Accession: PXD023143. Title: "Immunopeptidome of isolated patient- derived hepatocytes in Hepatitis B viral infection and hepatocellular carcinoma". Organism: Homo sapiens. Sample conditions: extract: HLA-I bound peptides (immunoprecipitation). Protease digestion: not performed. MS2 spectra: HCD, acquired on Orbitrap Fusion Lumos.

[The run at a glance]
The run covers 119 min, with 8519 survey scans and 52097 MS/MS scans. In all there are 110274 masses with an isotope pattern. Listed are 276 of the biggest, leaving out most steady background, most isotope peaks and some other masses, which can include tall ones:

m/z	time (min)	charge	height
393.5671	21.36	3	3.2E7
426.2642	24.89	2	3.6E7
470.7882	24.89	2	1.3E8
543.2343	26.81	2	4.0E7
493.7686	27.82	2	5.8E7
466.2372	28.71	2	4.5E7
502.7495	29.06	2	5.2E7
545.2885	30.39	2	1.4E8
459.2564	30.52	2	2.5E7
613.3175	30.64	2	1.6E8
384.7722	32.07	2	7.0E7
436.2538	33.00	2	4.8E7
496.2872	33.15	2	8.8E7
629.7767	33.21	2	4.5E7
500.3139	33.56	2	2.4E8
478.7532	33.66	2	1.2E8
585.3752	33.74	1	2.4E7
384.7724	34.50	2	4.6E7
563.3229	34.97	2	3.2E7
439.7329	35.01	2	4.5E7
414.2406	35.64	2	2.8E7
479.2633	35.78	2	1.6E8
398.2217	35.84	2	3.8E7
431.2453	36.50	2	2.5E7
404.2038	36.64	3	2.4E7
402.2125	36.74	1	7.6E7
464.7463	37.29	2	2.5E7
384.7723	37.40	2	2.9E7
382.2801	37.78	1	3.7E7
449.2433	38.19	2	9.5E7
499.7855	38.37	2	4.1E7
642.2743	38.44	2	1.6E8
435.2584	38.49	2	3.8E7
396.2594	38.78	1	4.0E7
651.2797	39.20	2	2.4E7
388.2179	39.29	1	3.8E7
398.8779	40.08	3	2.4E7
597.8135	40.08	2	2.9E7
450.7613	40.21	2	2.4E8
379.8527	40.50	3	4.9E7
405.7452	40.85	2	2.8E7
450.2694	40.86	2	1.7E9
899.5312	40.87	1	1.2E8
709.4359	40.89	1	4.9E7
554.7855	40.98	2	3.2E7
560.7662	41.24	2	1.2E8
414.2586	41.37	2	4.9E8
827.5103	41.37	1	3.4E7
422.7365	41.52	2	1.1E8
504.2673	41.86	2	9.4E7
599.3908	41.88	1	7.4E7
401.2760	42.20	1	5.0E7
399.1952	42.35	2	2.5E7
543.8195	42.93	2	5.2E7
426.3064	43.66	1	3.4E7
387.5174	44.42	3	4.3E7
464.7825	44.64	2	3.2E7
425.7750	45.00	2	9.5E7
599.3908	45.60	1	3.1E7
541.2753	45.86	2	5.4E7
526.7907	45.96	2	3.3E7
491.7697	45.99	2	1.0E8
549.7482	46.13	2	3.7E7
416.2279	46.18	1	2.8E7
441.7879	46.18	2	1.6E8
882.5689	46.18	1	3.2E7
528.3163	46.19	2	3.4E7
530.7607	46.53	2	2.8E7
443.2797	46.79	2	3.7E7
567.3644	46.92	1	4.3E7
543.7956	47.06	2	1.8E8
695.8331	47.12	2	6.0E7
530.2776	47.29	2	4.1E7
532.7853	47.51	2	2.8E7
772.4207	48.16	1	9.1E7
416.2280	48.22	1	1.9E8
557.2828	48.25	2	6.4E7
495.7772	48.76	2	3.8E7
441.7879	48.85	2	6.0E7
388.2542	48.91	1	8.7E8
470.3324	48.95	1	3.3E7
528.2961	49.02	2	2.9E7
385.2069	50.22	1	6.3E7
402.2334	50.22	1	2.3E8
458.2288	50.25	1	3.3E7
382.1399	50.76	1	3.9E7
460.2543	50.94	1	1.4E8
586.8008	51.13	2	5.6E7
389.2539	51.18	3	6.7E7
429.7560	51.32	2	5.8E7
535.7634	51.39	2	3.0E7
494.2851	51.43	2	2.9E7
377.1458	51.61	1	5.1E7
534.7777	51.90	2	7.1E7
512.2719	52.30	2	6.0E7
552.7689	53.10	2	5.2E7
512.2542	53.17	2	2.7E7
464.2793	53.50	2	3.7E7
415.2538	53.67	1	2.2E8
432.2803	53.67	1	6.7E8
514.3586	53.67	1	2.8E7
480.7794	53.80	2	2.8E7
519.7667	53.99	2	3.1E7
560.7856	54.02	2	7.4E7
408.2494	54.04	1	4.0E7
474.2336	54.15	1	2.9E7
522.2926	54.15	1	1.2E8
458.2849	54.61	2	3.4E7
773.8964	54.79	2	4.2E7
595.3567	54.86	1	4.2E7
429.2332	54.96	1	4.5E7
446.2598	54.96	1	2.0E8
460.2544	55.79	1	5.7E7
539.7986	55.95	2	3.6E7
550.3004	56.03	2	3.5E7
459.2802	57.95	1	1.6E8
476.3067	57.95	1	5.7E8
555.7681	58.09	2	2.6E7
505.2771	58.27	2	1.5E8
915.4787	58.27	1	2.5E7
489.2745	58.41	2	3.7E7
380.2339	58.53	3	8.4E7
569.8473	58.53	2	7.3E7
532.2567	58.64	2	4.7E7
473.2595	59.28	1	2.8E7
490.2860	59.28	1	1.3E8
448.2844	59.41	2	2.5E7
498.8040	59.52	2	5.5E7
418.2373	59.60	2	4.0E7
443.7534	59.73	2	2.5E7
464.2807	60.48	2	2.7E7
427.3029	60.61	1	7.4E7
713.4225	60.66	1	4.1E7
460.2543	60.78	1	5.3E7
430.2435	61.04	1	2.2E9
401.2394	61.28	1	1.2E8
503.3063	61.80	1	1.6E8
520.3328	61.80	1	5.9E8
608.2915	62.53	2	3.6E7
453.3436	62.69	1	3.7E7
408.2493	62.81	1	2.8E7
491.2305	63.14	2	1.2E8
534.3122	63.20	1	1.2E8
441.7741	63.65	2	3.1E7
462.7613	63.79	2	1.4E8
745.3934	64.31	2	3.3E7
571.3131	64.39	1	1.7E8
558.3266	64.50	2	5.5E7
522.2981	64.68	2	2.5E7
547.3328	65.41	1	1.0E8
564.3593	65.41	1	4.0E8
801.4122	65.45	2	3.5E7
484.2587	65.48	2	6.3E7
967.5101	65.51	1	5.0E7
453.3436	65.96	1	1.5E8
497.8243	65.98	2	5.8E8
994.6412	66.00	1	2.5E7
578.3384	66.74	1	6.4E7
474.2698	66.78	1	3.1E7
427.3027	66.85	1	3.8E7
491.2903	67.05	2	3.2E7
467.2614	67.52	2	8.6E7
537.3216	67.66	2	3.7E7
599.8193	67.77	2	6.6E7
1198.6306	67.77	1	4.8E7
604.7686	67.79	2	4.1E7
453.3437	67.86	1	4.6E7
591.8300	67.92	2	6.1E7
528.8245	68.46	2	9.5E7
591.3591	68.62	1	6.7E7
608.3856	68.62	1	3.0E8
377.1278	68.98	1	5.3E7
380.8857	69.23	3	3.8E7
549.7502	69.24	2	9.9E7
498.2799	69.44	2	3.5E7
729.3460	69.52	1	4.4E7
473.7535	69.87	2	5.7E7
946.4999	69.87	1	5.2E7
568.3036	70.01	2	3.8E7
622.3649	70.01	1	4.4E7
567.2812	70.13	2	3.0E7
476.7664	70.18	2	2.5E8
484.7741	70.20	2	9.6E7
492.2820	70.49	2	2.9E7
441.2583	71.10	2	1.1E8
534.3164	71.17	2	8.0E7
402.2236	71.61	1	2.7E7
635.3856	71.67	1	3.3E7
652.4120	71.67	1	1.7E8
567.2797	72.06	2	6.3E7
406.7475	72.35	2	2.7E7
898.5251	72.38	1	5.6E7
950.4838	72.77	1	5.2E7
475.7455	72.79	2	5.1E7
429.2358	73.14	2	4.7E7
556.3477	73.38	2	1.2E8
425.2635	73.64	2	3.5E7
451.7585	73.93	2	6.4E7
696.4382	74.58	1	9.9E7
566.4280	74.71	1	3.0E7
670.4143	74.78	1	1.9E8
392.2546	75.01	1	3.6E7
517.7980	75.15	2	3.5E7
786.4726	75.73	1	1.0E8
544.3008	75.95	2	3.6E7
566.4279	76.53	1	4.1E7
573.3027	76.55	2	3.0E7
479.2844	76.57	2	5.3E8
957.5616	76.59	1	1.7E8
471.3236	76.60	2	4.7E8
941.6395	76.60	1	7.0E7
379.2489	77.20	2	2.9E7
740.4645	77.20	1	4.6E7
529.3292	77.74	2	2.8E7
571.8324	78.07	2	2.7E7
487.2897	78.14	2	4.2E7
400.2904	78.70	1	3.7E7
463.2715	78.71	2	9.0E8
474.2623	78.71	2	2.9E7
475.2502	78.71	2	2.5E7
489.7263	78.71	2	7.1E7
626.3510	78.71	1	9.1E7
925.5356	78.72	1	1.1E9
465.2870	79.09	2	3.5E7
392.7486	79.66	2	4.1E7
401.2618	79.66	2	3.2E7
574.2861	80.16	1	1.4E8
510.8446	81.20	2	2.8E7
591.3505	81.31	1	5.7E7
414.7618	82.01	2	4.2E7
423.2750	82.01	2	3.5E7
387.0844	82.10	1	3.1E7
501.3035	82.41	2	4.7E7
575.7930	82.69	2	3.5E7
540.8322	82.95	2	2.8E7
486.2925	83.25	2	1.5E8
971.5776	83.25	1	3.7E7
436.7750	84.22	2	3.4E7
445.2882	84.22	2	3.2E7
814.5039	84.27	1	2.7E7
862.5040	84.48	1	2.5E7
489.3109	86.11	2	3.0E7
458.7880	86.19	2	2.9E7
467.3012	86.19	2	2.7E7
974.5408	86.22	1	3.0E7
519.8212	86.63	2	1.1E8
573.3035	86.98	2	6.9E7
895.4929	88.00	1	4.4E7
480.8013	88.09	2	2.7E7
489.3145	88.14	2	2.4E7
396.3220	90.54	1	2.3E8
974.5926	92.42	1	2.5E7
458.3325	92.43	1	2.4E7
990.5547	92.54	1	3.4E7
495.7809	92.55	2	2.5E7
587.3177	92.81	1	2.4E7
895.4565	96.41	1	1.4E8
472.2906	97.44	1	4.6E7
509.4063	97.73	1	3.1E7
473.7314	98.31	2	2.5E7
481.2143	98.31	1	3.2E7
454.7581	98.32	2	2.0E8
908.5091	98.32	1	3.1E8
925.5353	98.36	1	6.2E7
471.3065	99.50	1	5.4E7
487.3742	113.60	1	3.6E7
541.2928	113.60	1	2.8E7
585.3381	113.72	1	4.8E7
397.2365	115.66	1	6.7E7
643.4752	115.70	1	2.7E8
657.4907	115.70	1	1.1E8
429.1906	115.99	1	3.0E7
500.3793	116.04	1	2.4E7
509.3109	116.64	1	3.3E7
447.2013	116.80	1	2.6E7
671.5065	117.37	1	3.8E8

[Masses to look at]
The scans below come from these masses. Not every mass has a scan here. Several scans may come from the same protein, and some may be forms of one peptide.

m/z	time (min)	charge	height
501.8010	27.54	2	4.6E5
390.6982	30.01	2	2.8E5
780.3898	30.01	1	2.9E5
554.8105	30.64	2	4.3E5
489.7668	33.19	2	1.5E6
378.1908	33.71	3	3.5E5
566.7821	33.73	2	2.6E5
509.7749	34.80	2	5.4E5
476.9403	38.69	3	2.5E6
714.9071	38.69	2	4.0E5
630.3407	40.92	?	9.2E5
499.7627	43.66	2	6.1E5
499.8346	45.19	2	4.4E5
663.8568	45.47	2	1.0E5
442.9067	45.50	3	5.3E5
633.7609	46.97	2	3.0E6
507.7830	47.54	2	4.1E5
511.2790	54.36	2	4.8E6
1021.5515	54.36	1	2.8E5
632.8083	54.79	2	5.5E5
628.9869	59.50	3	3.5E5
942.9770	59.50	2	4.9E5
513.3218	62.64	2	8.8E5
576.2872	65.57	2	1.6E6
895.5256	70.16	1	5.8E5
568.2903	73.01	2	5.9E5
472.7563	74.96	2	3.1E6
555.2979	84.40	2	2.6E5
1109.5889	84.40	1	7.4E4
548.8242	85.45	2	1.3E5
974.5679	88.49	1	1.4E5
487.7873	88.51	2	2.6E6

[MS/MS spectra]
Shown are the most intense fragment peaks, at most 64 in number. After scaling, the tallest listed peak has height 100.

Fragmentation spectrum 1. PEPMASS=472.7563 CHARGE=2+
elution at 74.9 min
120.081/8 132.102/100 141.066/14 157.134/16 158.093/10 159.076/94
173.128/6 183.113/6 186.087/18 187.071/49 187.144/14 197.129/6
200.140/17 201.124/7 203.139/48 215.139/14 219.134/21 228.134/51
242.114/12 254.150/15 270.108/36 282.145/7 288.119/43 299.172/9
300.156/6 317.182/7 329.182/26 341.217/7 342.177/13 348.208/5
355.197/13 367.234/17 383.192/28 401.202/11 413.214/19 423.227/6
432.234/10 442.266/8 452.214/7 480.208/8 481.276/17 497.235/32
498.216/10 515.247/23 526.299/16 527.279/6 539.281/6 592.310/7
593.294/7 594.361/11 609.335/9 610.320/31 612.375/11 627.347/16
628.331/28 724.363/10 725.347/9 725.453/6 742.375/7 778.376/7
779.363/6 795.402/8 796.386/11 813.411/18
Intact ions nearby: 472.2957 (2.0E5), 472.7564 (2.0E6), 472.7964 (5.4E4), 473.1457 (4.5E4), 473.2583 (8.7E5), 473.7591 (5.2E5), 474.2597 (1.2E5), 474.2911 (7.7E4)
Peptide call: DATLNLNAI (65%) or EASINLNAI (35%)
From: Fructose-bisphosphate aldolase B (ALDOB, P05062), if the peptide is right
Fragments explained for the first candidate: 132.102: y(1), 158.093: internal NA-CO, 159.076: a(2), 186.087: internal NA, 187.071: b(2), 187.144: internal TL-CO, 197.129: internal TL-H2O, 200.140: internal LN-CO, 203.139: y(2), 215.139: internal TL, 228.134: internal LN, 270.108: b(3)-H2O, 288.119: b(3), 299.172: y(3)-H2O, 300.156: y(3)-NH3, 317.182: y(3), 329.182: internal TLN, 341.217: internal LNL, 342.177: internal NLN, 383.192: b(4)-H2O, 401.202: b(4), 413.214: internal NLNA, 442.266: internal TLNL, 497.235: b(5)-H2O, 498.216: b(5)-NH3, 515.247: b(5), 527.279: y(5)-NH3, 610.320: b(6)-H2O, 628.331: b(6), 724.363: b(7)-H2O, 725.347: b(7)-NH3, 742.375: b(7), 795.402: b(8)-H2O, 796.386: b(8)-NH3, 813.411: b(8)

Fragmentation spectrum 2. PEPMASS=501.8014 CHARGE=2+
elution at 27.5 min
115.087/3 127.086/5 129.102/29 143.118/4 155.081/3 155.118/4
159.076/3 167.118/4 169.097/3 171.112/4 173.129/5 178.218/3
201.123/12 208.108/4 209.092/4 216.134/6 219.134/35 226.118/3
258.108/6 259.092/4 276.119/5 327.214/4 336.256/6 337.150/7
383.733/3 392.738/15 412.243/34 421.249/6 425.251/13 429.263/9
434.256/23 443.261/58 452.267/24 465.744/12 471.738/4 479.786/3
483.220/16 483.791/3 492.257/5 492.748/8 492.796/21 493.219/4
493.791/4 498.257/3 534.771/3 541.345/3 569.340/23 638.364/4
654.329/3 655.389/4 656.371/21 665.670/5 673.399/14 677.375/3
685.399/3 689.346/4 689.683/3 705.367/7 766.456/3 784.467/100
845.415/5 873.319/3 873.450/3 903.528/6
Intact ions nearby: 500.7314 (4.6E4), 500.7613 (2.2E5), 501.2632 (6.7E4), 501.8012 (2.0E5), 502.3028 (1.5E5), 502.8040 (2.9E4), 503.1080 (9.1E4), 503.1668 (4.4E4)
Peptide call: VARIESKTV (99%)
From: Phosphoenolpyruvate carboxykinase, cytosolic [GTP] (PCK1, P35558)
Peaks accounted for: 143.118: a(2), 171.112: b(2), 201.123: y(2)-H2O, 216.134: internal SK, 219.134: y(2), 327.214: b(3), 383.733: b(7)-H2O++, 392.738: b(7)++, 434.256: y(4), 443.261: b(8)++, 452.267: y(8)++, 492.796: precursor-H2O++, 541.345: a(5), 569.340: b(5), 638.364: b(6)-H2O, 656.371: b(6), 766.456: b(7)-H2O, 784.467: b(7), 903.528: y(8)

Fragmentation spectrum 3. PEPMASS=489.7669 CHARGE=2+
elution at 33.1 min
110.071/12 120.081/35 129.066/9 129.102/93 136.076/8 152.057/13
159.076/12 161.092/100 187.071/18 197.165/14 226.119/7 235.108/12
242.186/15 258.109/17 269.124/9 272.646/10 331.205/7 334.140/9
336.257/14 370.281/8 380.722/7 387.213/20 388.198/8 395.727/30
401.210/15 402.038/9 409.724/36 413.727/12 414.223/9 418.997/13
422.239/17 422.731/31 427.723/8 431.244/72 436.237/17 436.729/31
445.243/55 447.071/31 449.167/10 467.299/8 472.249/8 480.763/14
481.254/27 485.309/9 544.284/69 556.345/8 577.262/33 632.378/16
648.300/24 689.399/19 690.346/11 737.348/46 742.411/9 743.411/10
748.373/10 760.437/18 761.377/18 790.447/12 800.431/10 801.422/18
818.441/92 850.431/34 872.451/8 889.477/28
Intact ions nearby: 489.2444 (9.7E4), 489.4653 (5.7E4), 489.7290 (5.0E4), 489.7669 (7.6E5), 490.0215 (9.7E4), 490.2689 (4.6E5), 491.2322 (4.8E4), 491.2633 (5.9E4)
Peptide call: KIKDFGEAA (99%)
From: Serine/threonine-protein phosphatase 1 regulatory subunit 10 (PPP1R10, Q96QC0)
Peaks accounted for: 120.081: imm F, 159.076: internal GE-CO, 161.092: y(2), 187.071: internal GE, 242.186: b(2), 258.109: internal GEA, 334.140: internal FGE, 370.281: b(3), 401.210: b(7)-NH3++, 409.724: b(7)++, 436.237: b(8)-H2O++, 436.729: b(8)-NH3++, 445.243: b(8)++, 449.167: internal DFGE, 467.299: b(4)-H2O, 480.763: precursor-H2O++, 481.254: precursor-NH3++, 485.309: b(4), 632.378: b(5), 689.399: b(6), 737.348: y(7), 790.447: a(7), 800.431: b(7)-H2O, 801.422: b(7)-NH3, 818.441: b(7), 850.431: y(8), 872.451: b(8)-NH3, 889.477: b(8)

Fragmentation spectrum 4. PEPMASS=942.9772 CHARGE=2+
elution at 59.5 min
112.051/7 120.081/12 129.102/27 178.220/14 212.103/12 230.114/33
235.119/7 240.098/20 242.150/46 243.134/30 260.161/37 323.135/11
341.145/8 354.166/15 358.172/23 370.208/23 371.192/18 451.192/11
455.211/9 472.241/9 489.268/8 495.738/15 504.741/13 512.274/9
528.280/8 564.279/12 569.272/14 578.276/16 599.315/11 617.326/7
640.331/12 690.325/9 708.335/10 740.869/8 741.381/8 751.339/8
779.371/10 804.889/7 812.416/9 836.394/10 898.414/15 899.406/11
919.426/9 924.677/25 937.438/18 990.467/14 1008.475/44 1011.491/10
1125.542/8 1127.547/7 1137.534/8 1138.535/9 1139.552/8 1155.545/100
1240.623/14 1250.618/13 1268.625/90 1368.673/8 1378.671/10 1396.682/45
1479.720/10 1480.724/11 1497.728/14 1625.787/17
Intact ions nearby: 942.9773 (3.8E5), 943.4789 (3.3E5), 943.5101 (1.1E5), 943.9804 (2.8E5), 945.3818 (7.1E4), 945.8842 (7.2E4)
Peptide call: [Acetyl]-SKPHSEAGTAFIQTQQL (90%) or SK[Acetyl]PHSEAGTAFIQTQQL (10%)
From: Pyruvate kinase PKM (PKM, P14618)
Fragments explained for the first candidate: 120.081: imm F, 212.103: internal QT-H2O, 230.114: internal QT, 235.119: internal PH, 242.150: y(2)-H2O, 243.134: y(2)-NH3, 260.161: y(2), 358.172: internal QTQ, 370.208: y(3)-H2O, 371.192: y(3)-NH3, 451.192: internal PHSE, 472.241: y(4)-NH3, 489.268: y(4), 495.738: b(10)-H2O++, 504.741: b(10)++, 569.272: b(11)-H2O++, 578.276: b(11)++, 599.315: y(5)-H2O, 617.326: y(5), 690.325: b(6)-H2O, 708.335: b(6), 779.371: b(7), 804.889: b(15)-NH3++, 836.394: b(8), 919.426: b(9)-H2O, 937.438: b(9), 990.467: b(10)-H2O, 1008.475: b(10), 1127.547: a(11), 1137.534: b(11)-H2O, 1138.535: b(11)-H2O iso1, 1155.545: b(11), 1250.618: b(12)-H2O, 1268.625: b(12), 1378.671: b(13)-H2O, 1396.682: b(13), 1479.720: b(14)-H2O, 1480.724: b(14)-H2O iso1, 1497.728: b(14), 1625.787: b(15)

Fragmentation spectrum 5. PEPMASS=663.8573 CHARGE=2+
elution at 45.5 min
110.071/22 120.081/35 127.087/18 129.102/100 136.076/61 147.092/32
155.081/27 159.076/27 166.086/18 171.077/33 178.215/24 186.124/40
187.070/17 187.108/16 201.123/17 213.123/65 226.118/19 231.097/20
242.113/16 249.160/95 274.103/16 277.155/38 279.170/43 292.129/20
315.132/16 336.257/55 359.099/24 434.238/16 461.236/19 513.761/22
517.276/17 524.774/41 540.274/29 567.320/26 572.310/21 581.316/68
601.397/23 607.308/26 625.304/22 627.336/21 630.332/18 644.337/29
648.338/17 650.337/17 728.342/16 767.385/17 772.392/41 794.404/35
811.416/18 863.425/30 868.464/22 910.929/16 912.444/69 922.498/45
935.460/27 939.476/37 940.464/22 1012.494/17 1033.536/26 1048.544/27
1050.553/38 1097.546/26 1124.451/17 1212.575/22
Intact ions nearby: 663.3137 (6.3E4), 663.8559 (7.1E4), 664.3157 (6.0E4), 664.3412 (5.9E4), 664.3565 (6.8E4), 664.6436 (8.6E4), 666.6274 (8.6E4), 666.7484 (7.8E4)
Peptide call: LYQKDSQGKLF (99%)
From: Fructose-bisphosphate aldolase B (ALDOB, P05062)
Peaks accounted for: 120.081: imm F, 136.076: imm Y, 166.086: y(1), 249.160: a(2), 277.155: b(2), 279.170: y(2), 524.774: b(9)++, 572.310: b(10)-H2O++, 581.316: b(10)++, 607.308: y(10)++, 648.338: b(5), 794.404: y(7), 863.425: b(7), 922.498: y(8), 1033.536: y(9)-NH3, 1048.544: b(9), 1050.553: y(9)

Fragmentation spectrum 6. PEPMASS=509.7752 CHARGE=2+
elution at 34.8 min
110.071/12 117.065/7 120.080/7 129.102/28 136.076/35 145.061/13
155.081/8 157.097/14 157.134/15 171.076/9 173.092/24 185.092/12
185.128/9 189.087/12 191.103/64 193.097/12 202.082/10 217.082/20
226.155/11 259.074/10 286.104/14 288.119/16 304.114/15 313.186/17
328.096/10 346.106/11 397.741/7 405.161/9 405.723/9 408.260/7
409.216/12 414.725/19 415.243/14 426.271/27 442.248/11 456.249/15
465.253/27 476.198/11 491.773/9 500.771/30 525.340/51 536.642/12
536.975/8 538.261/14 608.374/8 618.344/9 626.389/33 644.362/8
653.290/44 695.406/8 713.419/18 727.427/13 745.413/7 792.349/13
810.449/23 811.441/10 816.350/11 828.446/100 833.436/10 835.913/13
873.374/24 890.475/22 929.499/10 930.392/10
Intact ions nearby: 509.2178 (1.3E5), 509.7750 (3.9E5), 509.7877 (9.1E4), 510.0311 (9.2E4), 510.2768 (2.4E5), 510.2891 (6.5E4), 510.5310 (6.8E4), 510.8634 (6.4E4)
Peptide call: SPKLVTSDTA (99%)
From: E3 ubiquitin-protein ligase RNF135 (RNF135, Q8IUD6)
Peaks accounted for: 157.097: a(2), 171.076: internal TS-H2O, 173.092: y(2)-H2O, 185.092: b(2), 189.087: internal TS, 191.103: y(2), 217.082: internal DT, 226.155: internal PK, 286.104: internal TSD-H2O, 288.119: y(3)-H2O, 304.114: internal TSD, 313.186: b(3), 405.161: internal TSDT, 405.723: b(8)-H2O++, 408.260: b(4)-H2O, 409.216: y(8)-NH3++, 414.725: b(8)++, 426.271: b(4), 456.249: b(9)-H2O++, 465.253: b(9)++, 476.198: y(5)-H2O, 500.771: precursor-H2O++, 525.340: b(5), 608.374: b(6)-H2O, 626.389: b(6), 695.406: b(7)-H2O, 713.419: b(7), 828.446: b(8), 929.499: b(9)

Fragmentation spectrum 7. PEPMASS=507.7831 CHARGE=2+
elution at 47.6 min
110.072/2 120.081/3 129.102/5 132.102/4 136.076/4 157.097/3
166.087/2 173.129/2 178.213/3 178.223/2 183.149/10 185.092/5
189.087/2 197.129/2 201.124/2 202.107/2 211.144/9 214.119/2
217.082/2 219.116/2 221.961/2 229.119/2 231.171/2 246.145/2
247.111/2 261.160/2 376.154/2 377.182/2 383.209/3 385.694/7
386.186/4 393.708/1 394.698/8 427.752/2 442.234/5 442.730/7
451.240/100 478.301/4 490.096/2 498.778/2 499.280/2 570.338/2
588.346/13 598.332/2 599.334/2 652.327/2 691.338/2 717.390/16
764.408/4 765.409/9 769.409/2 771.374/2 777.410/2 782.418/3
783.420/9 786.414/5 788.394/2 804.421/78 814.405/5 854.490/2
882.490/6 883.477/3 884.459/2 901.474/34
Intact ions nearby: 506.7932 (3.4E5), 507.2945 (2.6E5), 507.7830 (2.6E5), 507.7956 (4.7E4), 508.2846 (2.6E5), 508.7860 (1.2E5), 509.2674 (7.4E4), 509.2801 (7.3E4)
Peptide call: LPSESRVNI (99%)
From: Leucine-rich repeat-containing protein 40 (LRRC40, Q9H9A6)
Peaks accounted for: 132.102: y(1), 157.097: internal PS-CO, 183.149: a(2), 185.092: internal PS, 189.087: internal SE-CO, 211.144: b(2), 214.119: internal VN, 217.082: internal SE, 229.119: y(2)-NH3, 246.145: y(2), 393.708: y(7)-H2O++, 442.234: b(8)++, 442.730: y(8)-NH3++, 451.240: y(8)++, 498.778: precursor-H2O++, 570.338: y(5)-H2O, 588.346: y(5), 717.390: y(6), 786.414: y(7)-H2O, 804.421: y(7), 901.474: y(8)

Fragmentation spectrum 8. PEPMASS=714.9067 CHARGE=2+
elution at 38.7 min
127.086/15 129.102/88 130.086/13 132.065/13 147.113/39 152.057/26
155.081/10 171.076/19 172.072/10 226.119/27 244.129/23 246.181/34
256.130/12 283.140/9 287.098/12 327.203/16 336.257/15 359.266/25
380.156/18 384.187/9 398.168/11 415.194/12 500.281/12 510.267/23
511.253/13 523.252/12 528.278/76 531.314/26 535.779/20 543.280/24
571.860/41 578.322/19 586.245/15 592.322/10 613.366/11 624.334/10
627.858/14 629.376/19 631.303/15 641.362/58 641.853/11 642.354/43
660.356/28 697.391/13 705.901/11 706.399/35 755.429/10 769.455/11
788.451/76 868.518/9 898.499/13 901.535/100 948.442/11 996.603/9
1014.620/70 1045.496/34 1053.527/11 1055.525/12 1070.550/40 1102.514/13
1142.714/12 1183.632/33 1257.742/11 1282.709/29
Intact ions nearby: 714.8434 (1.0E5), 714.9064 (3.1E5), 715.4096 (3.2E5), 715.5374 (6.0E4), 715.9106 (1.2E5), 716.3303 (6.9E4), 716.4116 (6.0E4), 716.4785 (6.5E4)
Peptide call: GNDKLIKEGDIVK (99%)
From: ATP synthase F(1) complex subunit alpha, mitochondrial (ATP5F1A, P25705)
Peaks accounted for: 129.102: y(1)-H2O, 130.086: y(1)-NH3, 147.113: y(1), 172.072: b(2), 244.129: internal DK, 246.181: y(2), 287.098: b(3), 359.266: y(3), 398.168: b(4)-NH3, 415.194: b(4), 500.281: a(5), 510.267: b(5)-H2O, 511.253: b(5)-NH3, 528.278: b(5), 531.314: y(5), 535.779: b(10)++, 571.860: y(10)++, 592.322: b(11)++, 613.366: a(6), 624.334: b(6)-NH3, 629.376: y(11)++, 641.362: b(6), 641.853: b(12)++, 660.356: y(6), 705.901: precursor-H2O++, 706.399: precursor-NH3++, 769.455: b(7), 788.451: y(7), 898.499: b(8), 901.535: y(8), 996.603: y(9)-H2O, 1014.620: y(9), 1053.527: b(10)-NH3, 1070.550: b(10), 1142.714: y(10), 1183.632: b(11), 1257.742: y(11), 1282.709: b(12)

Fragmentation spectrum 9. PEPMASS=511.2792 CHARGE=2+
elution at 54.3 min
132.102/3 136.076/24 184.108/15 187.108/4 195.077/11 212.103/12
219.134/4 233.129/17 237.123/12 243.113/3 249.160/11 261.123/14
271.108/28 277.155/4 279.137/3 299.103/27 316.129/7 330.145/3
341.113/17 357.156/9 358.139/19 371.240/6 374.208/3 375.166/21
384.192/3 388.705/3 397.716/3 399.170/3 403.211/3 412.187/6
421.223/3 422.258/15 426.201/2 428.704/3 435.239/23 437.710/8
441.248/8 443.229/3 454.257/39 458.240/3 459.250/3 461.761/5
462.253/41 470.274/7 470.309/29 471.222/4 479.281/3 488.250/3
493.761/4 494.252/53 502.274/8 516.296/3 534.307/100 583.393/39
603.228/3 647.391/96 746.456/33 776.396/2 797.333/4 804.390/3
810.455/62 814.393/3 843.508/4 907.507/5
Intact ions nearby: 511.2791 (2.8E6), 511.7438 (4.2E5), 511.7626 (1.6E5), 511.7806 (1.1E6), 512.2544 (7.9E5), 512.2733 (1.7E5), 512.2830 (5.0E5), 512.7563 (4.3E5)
Peptide call: NPYIVRM[Oxidation]I (99%)
From: Tyrosine-protein kinase SYK (SYK, P43405)
Peaks accounted for: 132.102: y(1), 136.076: imm Y, 184.108: a(2), 195.077: b(2)-NH3, 212.103: b(2), 233.129: internal PY-CO, 249.160: internal YI-CO, 261.123: internal PY, 277.155: internal YI, 279.137: y(2), 357.156: b(3)-H2O, 358.139: b(3)-NH3, 371.240: y(3)-CH4SO, 374.208: internal PYI, 375.166: b(3), 403.211: internal VRM[Oxidation], 422.258: y(7)-CH4SO++, 435.239: y(3), 454.257: y(7)++, 470.309: y(4)-CH4SO, 471.222: b(4)-NH3, 479.281: precursor-CH4SO++, 488.250: b(4), 502.274: precursor-H2O++, 516.296: y(4)-H2O, 534.307: y(4), 583.393: y(5)-CH4SO, 647.391: y(5), 746.456: y(6)-CH4SO, 810.455: y(6), 843.508: y(7)-CH4SO, 907.507: y(7)

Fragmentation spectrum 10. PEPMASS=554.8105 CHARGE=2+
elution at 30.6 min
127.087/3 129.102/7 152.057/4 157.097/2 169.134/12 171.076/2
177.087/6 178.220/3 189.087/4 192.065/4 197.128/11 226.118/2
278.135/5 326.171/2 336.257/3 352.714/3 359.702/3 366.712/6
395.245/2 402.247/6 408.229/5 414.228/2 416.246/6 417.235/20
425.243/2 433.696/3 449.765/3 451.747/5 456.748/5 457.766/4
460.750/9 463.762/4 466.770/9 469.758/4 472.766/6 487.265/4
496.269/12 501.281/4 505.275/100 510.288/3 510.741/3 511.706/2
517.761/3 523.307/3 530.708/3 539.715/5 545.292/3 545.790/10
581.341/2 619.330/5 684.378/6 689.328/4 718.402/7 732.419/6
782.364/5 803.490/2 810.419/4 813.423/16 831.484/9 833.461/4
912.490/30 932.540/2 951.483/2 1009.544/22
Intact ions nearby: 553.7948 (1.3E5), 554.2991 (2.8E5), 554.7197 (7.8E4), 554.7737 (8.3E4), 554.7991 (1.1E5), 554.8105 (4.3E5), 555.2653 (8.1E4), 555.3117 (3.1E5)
Peptide call: VPVERHLTSA (99%)
From: Ligand of Numb protein X 2 (LNX2, Q8N448)
Peaks accounted for: 169.134: a(2), 171.076: internal TS-H2O, 177.087: y(2), 189.087: internal TS, 197.128: b(2), 278.135: y(3), 326.171: internal PVE, 359.702: b(6)++, 416.246: b(7)++, 425.243: b(4), 456.748: y(8)++, 457.766: b(8)-H2O++, 466.770: b(8)++, 496.269: y(9)-H2O++, 501.281: b(9)-H2O++, 505.275: y(9)++, 510.288: b(9)++, 581.341: b(5), 619.330: internal PVERH, 684.378: y(6), 718.402: b(6), 732.419: internal PVERHL, 803.490: a(7), 813.423: y(7), 831.484: b(7), 912.490: y(8), 932.540: b(8), 1009.544: y(9)

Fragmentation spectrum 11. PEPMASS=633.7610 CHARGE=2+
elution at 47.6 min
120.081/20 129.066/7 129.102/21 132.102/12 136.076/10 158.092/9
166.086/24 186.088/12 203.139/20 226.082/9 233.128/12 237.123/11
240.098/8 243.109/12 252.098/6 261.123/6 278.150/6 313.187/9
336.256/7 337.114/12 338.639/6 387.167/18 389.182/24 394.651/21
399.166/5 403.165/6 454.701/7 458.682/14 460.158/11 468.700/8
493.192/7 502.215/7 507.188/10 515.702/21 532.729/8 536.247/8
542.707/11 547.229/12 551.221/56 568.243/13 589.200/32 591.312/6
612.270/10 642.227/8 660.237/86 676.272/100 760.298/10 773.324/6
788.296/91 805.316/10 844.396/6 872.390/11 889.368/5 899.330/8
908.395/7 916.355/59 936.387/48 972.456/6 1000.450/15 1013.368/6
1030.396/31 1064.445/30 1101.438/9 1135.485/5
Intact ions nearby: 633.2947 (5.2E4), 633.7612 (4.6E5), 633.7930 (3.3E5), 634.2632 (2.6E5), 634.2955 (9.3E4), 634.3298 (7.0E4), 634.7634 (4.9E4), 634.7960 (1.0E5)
Peptide call: unknown
Seems to contain ions of: RM[Oxidation]QDEPYQAL (2+), giving 132.102: y(1), 203.139: y(2), 547.229: b(4), 591.312: y(5), 676.272: b(5), 773.324: b(6), 936.387: b(7), 1064.445: b(8), 1135.485: b(9)

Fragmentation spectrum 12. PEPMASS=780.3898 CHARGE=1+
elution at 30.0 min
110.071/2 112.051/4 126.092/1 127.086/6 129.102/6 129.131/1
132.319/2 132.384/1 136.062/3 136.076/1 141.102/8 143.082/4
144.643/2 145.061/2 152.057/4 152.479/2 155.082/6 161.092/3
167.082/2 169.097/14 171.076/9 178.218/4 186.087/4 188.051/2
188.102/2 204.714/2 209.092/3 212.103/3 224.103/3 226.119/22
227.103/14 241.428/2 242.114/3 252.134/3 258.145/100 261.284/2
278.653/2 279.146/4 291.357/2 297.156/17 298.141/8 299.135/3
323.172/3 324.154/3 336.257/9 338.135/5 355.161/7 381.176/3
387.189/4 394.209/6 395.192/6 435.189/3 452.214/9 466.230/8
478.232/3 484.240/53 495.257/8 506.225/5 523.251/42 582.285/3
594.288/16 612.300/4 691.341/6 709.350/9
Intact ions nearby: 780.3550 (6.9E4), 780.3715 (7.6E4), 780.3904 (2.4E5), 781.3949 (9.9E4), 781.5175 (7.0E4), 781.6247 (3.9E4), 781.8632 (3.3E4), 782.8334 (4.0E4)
Peptide call: APQPEPAA (99%)
From: Cartilage-associated protein (CRTAP, O75718)
Peaks accounted for: 141.102: a(2), 143.082: y(2)-H2O, 161.092: y(2), 169.097: b(2), 209.092: internal PE-H2O, 226.119: internal PQ, 227.103: internal PE, 258.145: y(3), 297.156: b(3), 298.141: internal EPA, 323.172: internal PQP, 324.154: internal PEP, 355.161: internal QPE, 387.189: y(4), 394.209: b(4), 395.192: internal PEPA, 452.214: internal PQPE, 466.230: y(5)-H2O, 484.240: y(5), 495.257: a(5), 506.225: b(5)-NH3, 523.251: b(5), 594.288: y(6)-H2O, 612.300: y(6), 691.341: b(7), 709.350: y(7)

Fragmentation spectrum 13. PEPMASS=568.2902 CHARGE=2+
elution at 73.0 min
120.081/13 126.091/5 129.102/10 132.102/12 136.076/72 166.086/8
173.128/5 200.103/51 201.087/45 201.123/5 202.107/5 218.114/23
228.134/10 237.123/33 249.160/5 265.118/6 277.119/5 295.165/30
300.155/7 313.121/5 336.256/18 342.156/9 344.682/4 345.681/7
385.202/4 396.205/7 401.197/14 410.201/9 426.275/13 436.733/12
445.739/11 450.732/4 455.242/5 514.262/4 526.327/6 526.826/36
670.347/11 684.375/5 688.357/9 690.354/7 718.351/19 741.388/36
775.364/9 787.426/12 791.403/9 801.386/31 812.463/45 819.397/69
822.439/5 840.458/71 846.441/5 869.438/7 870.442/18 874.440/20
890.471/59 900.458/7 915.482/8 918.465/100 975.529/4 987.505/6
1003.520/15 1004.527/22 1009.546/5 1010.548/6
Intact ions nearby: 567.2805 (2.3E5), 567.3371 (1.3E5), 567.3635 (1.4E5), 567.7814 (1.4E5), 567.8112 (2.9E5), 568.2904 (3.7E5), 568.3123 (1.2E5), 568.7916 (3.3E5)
Peptide call: MPRWFTVQA (99%)
From: Tectonin beta-propeller repeat-containing protein 1 (TECPR1, Q7Z6L1)
Peaks accounted for: 120.081: imm F, 200.103: y(2)-H2O, 201.087: y(2)-NH3, 218.114: y(2), 300.155: y(3)-NH3, 385.202: b(3), 410.201: b(6)++, 450.732: b(7)-H2O++, 688.357: internal PRWFT, 690.354: a(5), 718.351: b(5), 787.426: internal PRWFTV, 791.403: a(6), 801.386: b(6)-H2O, 819.397: b(6), 890.471: a(7), 900.458: b(7)-H2O, 918.465: b(7), 987.505: y(8)-NH3, 1004.527: y(8)

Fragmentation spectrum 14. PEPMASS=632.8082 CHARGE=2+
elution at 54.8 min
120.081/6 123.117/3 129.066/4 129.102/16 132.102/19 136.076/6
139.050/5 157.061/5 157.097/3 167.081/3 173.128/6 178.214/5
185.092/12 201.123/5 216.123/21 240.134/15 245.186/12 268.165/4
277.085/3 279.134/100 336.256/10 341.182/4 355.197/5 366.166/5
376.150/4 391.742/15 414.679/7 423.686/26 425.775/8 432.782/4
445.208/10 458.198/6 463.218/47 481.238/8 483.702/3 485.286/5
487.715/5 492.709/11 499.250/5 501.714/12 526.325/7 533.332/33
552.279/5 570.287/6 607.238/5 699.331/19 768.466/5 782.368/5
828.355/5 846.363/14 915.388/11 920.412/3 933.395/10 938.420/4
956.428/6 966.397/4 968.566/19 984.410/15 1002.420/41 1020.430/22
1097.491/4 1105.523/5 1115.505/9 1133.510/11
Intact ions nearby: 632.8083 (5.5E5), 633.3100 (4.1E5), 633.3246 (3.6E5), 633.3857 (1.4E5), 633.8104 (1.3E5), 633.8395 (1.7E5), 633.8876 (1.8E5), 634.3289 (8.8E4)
Peptide call: [Gln->pyro-Glu]-QKTGTAEM[Oxidation]SSIL (99%)
From: ATP synthase F(1) complex subunit alpha, mitochondrial (ATP5F1A, P25705)
Peaks accounted for: 132.102: y(1), 240.134: b(2), 245.186: y(2), 341.182: b(3), 414.679: b(8)-H2O++, 423.686: b(8)++, 458.198: b(9)-H2O++, 481.238: b(5)-H2O, 499.250: b(5), 501.714: b(10)-H2O++, 552.279: b(6)-H2O, 570.287: b(6), 699.331: b(7), 782.368: b(8)-CH4SO, 828.355: b(8)-H2O, 846.363: b(8), 915.388: b(9)-H2O, 933.395: b(9), 956.428: b(10)-CH4SO, 1002.420: b(10)-H2O, 1020.430: b(10), 1105.523: a(11), 1115.505: b(11)-H2O, 1133.510: b(11)

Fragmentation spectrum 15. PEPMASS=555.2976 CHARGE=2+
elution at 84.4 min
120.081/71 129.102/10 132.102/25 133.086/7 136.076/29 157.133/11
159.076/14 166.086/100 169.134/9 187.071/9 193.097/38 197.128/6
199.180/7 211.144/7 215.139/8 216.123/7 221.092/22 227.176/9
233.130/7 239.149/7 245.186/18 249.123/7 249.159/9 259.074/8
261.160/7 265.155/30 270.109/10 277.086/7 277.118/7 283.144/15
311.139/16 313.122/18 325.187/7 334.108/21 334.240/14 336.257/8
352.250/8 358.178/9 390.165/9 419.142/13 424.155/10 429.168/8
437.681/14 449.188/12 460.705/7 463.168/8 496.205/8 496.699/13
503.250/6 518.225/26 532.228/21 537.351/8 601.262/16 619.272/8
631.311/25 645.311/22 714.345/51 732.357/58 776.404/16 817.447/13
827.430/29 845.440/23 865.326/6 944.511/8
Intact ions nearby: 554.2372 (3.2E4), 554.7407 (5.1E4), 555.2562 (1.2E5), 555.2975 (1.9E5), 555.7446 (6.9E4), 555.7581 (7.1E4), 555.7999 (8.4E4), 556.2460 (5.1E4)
Peptide call: LPYEQTIVF (99%)
From: Homeodomain-interacting protein kinase 2 (HIPK2, Q9H2X6)
Peaks accounted for: 120.081: imm F, 136.076: imm Y, 166.086: y(1), 197.128: internal TI-H2O, 211.144: b(2), 215.139: internal TI, 265.155: y(2), 390.165: internal PYE, 503.250: b(4), 518.225: internal PYEQ, 619.272: internal PYEQT, 631.311: b(5), 714.345: b(6)-H2O, 732.357: b(6), 817.447: a(7), 827.430: b(7)-H2O, 845.440: b(7), 944.511: b(8)

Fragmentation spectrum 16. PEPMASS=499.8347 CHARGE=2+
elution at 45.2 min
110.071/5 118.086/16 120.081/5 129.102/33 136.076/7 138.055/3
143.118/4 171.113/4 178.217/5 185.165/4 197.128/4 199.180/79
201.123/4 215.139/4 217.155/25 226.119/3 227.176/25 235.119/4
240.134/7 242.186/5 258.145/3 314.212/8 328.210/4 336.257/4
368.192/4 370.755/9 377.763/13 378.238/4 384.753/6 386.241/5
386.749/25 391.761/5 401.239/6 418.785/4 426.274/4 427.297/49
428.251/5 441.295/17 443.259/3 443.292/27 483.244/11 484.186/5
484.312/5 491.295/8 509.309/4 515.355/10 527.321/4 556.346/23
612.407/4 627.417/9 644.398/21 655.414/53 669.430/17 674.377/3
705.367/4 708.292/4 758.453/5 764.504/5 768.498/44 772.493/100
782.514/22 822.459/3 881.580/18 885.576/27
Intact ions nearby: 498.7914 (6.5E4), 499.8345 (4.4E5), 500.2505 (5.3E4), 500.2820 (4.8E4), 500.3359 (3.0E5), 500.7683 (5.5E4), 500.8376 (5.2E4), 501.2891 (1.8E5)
Peptide call: ILKEKGIVV (99%)
From: Fructose-bisphosphate aldolase B (ALDOB, P05062)
Peaks accounted for: 118.086: y(1), 143.118: internal GI-CO, 171.113: internal GI, 199.180: a(2), 217.155: y(2), 227.176: b(2), 240.134: internal KE-H2O, 242.186: internal LK, 258.145: internal KE, 378.238: y(7)-NH3++, 386.241: internal KEK, 386.749: y(7)++, 391.761: b(7)++, 428.251: internal EKGI, 441.295: b(8)++, 443.259: internal KEKG, 443.292: y(8)++, 484.312: b(4), 515.355: y(5), 612.407: b(5), 644.398: y(6), 669.430: b(6), 764.504: b(7)-H2O, 772.493: y(7), 782.514: b(7), 881.580: b(8), 885.576: y(8)

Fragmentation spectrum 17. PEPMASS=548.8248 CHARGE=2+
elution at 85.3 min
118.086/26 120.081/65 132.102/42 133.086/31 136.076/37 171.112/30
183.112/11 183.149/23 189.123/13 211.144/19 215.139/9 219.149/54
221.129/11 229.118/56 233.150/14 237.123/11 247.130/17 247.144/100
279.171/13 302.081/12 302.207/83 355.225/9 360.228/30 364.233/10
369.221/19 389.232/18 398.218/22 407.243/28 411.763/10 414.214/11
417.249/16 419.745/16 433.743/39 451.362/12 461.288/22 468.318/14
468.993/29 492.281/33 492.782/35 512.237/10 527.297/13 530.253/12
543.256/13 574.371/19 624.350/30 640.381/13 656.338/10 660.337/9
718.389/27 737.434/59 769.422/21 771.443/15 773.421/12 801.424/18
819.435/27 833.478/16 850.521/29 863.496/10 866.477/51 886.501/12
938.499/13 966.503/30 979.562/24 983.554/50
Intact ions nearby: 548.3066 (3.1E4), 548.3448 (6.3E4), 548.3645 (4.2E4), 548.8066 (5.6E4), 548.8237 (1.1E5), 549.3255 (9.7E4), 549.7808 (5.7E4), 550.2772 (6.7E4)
Peptide call: LPLLHYLEV (99%)
From: Leucine-rich repeat-containing protein 47 (LRRC47, Q8N1G4)
Peaks accounted for: 118.086: y(1), 136.076: imm Y, 183.149: a(2), 211.144: b(2), 229.118: y(2)-H2O, 247.130: y(2), 364.233: internal LLH, 369.221: b(6)++, 414.214: internal LHY, 461.288: internal PLLH, 492.281: y(8)++, 492.782: y(8)++ iso1, 527.297: internal LLHY, 543.256: internal HYLE, 574.371: b(5), 624.350: internal PLLHY, 660.337: y(5), 737.434: b(6), 773.421: y(6), 850.521: b(7), 886.501: y(7), 979.562: b(8), 983.554: y(8)

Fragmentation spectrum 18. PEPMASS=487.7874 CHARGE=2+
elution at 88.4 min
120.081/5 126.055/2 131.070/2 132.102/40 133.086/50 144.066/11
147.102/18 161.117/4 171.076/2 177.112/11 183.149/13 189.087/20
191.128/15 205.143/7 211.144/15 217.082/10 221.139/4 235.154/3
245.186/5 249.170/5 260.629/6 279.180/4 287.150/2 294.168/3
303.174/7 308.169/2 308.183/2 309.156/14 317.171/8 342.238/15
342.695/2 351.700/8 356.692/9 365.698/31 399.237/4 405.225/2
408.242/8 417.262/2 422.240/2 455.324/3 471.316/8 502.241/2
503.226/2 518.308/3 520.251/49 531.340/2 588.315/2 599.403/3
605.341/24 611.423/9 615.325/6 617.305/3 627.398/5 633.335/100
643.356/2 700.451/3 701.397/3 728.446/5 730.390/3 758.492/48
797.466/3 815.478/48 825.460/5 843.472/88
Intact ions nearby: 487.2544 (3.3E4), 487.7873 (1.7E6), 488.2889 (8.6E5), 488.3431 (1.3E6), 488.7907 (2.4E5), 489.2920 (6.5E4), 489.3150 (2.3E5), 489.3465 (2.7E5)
Peptide call: DTFRIPLI (99%)
From: Sialidase-1 (NEU1, Q99519)
Peaks accounted for: 120.081: imm F, 132.102: y(1), 183.149: internal IP-CO, 189.087: a(2), 211.144: internal IP, 217.082: b(2), 245.186: y(2), 260.629: b(4)++, 308.169: b(5)-H2O++, 317.171: b(5)++, 342.238: y(3), 356.692: b(6)-H2O++, 365.698: b(6)++, 405.225: internal TFR, 417.262: internal FRI, 422.240: b(7)++, 455.324: y(4), 502.241: b(4)-H2O, 503.226: b(4)-NH3, 518.308: internal TFRI, 520.251: b(4), 605.341: a(5), 611.423: y(5), 615.325: b(5)-H2O, 633.335: b(5), 730.390: b(6), 758.492: y(6), 815.478: a(7), 825.460: b(7)-H2O, 843.472: b(7)

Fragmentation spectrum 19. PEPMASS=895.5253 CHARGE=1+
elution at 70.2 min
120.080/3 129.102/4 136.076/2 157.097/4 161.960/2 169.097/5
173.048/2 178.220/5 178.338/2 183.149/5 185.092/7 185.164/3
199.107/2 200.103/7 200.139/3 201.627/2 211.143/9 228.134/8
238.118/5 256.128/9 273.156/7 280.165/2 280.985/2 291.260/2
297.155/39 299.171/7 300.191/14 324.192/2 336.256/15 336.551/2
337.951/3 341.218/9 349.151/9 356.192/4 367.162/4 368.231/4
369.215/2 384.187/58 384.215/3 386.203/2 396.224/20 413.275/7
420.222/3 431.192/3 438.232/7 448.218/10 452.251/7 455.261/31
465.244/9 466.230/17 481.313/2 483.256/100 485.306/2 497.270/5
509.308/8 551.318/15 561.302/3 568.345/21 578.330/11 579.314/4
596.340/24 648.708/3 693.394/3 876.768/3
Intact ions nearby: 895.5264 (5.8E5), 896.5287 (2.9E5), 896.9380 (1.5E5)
Peptide call: SPAQVIPLA (99%)
From: Mediator of RNA polymerase II transcription subunit 6 (MED6, O75586)
Peaks accounted for: 157.097: a(2), 169.097: internal PA, 183.149: internal IP-CO, 185.092: b(2), 200.103: internal AQ, 211.143: internal IP, 228.134: a(3), 256.128: b(3), 297.155: internal PAQ, 299.171: internal AQV, 300.191: y(3), 341.218: internal QVI, 356.192: a(4), 367.162: b(4)-NH3, 384.187: b(4), 396.224: internal PAQV, 413.275: y(4), 455.261: a(5), 465.244: b(5)-H2O, 466.230: b(5)-NH3, 483.256: b(5), 509.308: internal PAQVI, 568.345: a(6), 578.330: b(6)-H2O, 579.314: b(6)-NH3, 596.340: b(6), 693.394: b(7)

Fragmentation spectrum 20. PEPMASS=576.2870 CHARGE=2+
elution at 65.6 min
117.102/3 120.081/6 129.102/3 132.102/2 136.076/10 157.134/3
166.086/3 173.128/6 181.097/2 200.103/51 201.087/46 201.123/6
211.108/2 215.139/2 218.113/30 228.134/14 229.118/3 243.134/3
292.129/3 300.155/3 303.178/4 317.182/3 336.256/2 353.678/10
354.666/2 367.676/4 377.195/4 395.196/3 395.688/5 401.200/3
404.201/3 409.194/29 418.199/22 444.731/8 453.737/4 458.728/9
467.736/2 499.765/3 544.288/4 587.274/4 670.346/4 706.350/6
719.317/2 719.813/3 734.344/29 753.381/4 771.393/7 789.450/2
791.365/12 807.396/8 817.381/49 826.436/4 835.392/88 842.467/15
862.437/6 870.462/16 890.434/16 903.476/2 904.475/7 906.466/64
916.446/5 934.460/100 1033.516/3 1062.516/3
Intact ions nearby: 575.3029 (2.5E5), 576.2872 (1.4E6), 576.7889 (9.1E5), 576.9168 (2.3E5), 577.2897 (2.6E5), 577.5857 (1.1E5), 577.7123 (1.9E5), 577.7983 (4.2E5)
Against scan 13, this peptide measures about 15.99 Da heavier. Shared peaks include scan 13's y(2). Shifted by that mass, divided by the ion's charge: that scan's b(3) to 401.200, b(5) to 734.344, b(6) to 835.392, b(6)++ to 418.199, b(7) to 934.460.
Peptide call: M[Oxidation]PRWFTVQA (99%)
From: Tectonin beta-propeller repeat-containing protein 1 (TECPR1, Q7Z6L1)
Peaks accounted for: 120.081: imm F, 173.128: internal TV-CO, 181.097: b(2)-CH4SO, 200.103: y(2)-H2O, 201.087: y(2)-NH3, 201.123: internal TV, 218.113: y(2), 228.134: internal VQ, 300.155: y(3)-NH3, 317.182: y(3), 367.676: b(5)++, 401.200: b(3), 409.194: b(6)-H2O++, 418.199: b(6)++, 458.728: b(7)-H2O++, 467.736: b(7)++, 544.288: precursor-CH4SO++, 587.274: b(4), 670.346: b(5)-CH4SO, 706.350: a(5), 734.344: b(5), 771.393: b(6)-CH4SO, 807.396: a(6), 817.381: b(6)-H2O, 835.392: b(6), 870.462: b(7)-CH4SO, 906.466: a(7), 916.446: b(7)-H2O, 934.460: b(7), 1062.516: b(8)

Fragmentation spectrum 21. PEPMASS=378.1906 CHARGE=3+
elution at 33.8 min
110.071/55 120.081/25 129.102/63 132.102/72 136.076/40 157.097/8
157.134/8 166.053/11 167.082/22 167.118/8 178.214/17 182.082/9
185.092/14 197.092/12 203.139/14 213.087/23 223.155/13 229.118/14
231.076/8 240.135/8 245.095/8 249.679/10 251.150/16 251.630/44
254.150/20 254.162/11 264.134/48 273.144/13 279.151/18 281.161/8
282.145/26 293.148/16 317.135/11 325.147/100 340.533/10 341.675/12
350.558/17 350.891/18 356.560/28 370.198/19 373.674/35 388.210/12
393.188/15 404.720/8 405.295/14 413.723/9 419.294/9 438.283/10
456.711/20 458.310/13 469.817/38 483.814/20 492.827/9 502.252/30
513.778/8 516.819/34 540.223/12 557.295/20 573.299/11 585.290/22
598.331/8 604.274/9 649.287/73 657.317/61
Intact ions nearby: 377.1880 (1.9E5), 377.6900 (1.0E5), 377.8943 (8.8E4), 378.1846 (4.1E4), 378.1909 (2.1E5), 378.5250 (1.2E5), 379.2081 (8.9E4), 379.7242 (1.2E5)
Peptide call: HLHNM[Oxidation]PPSAL (99%)
From: Myocyte-specific enhancer factor 2C (MEF2C, Q06413)
Peaks accounted for: 110.071: imm H, 132.102: y(1), 203.139: y(2), 223.155: a(2), 251.150: b(2), 251.630: b(4)++, 264.134: internal PPS-H2O, 282.145: internal PPS, 325.147: b(5)++, 370.198: b(3)-H2O, 373.674: b(6)++, 388.210: b(3), 456.711: b(8)-H2O++, 502.252: b(4), 585.290: b(5)-CH4SO, 649.287: b(5)

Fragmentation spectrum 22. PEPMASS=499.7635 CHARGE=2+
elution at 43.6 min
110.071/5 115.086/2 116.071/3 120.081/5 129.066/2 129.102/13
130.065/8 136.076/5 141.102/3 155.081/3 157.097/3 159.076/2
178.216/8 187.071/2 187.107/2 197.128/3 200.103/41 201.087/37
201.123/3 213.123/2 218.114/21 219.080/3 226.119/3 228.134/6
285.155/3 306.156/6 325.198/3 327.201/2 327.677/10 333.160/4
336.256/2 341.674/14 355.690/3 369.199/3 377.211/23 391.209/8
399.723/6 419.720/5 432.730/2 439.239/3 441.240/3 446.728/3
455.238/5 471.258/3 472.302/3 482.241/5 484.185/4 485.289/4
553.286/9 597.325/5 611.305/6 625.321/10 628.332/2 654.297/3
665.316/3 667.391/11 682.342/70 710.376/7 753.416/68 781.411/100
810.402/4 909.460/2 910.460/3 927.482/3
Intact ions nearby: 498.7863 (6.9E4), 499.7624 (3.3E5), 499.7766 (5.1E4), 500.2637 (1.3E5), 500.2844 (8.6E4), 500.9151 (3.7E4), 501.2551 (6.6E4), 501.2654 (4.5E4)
Peptide call: APRNWGVQA (99%)
From: Ciliary microtubule associated protein 1B (CIMAP1B, A8MYP8)
Peaks accounted for: 129.102: internal GV-CO, 141.102: a(2), 157.097: internal GV, 200.103: y(2)-H2O, 201.087: y(2)-NH3, 218.114: y(2), 228.134: internal VQ, 285.155: internal GVQ, 325.198: b(3), 333.160: b(6)-NH3++, 341.674: b(6)++, 391.209: b(7)++, 439.239: b(4), 446.728: b(8)-NH3++, 455.238: b(8)++, 597.325: a(5), 611.305: internal PRNWG, 625.321: b(5), 665.316: b(6)-NH3, 682.342: b(6), 710.376: internal PRNWGV, 753.416: a(7), 781.411: b(7), 909.460: b(8), 910.460: y(8)-NH3, 927.482: y(8)

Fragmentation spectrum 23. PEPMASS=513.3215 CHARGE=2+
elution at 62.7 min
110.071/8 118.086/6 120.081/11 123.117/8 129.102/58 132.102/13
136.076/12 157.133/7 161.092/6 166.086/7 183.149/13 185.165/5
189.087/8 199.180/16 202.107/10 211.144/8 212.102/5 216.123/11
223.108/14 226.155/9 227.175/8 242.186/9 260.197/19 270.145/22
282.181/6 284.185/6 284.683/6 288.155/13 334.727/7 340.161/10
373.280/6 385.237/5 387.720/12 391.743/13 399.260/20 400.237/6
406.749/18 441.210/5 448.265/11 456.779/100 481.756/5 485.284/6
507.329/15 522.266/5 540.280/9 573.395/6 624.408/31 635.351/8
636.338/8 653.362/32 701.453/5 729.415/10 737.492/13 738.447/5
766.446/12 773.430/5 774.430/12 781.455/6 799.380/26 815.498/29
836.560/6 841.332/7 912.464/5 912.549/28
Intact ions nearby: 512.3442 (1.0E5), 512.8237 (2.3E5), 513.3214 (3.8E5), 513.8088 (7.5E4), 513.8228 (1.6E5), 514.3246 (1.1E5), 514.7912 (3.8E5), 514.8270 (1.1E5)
Peptide call: LPNQTVLKI (99%)
From: TBC1 domain family member 30 (TBC1D30, Q9Y2I9)
Peaks accounted for: 132.102: y(1), 183.149: a(2), 211.144: b(2), 242.186: y(2)-H2O, 260.197: y(2), 340.161: internal PNQ, 373.280: y(3), 441.210: internal PNQT, 448.265: y(8)-NH3++, 456.779: y(8)++, 540.280: internal PNQTV, 573.395: y(5), 635.351: b(6)-H2O, 636.338: b(6)-NH3, 653.362: b(6), 701.453: y(6), 738.447: a(7), 766.446: b(7), 815.498: y(7), 912.549: y(8)
Apparently also in the isolation window: TSVLPKPALV (2+), giving 118.086: y(1), 189.087: b(2), 288.155: b(3), 399.260: y(4), 624.408: y(6), 737.492: y(7), 836.560: y(8)

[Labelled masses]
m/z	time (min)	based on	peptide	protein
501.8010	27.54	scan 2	VARIESKTV	PCK1
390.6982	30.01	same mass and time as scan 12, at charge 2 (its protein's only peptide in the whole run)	APQPEPAA	CRTAP (rests on one peptide)
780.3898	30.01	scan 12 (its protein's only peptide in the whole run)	APQPEPAA	CRTAP (rests on one peptide)
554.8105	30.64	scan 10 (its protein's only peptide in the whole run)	VPVERHLTSA	LNX2 (rests on one peptide)
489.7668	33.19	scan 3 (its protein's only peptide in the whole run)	KIKDFGEAA	PPP1R10 (rests on one peptide)
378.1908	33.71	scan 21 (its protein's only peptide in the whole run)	HLHNM[Oxidation]PPSAL	MEF2C (rests on one peptide)
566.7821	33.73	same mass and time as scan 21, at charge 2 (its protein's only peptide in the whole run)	HLHNM[Oxidation]PPSAL	MEF2C (rests on one peptide)
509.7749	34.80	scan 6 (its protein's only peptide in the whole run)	SPKLVTSDTA	RNF135 (rests on one peptide)
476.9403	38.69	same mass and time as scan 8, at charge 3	GNDKLIKEGDIVK	ATP5F1A
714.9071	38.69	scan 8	GNDKLIKEGDIVK	ATP5F1A
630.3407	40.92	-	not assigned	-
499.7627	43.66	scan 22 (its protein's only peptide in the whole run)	APRNWGVQA	CIMAP1B (rests on one peptide)
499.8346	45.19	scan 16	ILKEKGIVV	ALDOB
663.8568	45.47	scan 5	LYQKDSQGKLF	ALDOB
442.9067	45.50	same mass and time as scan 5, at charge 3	LYQKDSQGKLF	ALDOB
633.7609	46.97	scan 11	not assigned	-
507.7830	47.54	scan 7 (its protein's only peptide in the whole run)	LPSESRVNI	LRRC40 (rests on one peptide)
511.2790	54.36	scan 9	NPYIVRM[Oxidation]I	SYK
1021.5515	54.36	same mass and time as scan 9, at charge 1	NPYIVRM[Oxidation]I	SYK
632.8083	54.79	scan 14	[Gln->pyro-Glu]-QKTGTAEM[Oxidation]SSIL	ATP5F1A
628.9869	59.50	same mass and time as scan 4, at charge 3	[Acetyl]-SKPHSEAGTAFIQTQQL (site uncertain)	PKM
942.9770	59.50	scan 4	[Acetyl]-SKPHSEAGTAFIQTQQL (site uncertain)	PKM
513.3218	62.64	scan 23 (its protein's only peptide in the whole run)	LPNQTVLKI	TBC1D30 (rests on one peptide)
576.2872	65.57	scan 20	M[Oxidation]PRWFTVQA	TECPR1
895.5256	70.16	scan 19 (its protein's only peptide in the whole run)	SPAQVIPLA	MED6 (rests on one peptide)
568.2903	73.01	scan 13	MPRWFTVQA	TECPR1
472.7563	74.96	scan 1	DATLNLNAI (uncertain)	ALDOB, if the peptide is right
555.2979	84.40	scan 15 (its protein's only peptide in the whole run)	LPYEQTIVF	HIPK2 (rests on one peptide)
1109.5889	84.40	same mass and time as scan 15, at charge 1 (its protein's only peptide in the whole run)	LPYEQTIVF	HIPK2 (rests on one peptide)
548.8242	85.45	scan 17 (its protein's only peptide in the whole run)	LPLLHYLEV	LRRC47 (rests on one peptide)
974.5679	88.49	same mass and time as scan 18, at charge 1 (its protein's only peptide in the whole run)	DTFRIPLI	NEU1 (rests on one peptide)
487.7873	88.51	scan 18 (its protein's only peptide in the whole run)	DTFRIPLI	NEU1 (rests on one peptide)

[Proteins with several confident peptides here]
- Scans 5 and 16: 2 peptides of Fructose-bisphosphate aldolase B (ALDOB, P05062). These scans cover residues 84-94 and 97-105 of its 364 residues. Scan 1 may belong here too.
- Scans 8 and 14: 2 peptides of ATP synthase F(1) complex subunit alpha, mitochondrial (ATP5F1A, P25705). These scans cover residues 44-55 and 120-132 of its 553 residues.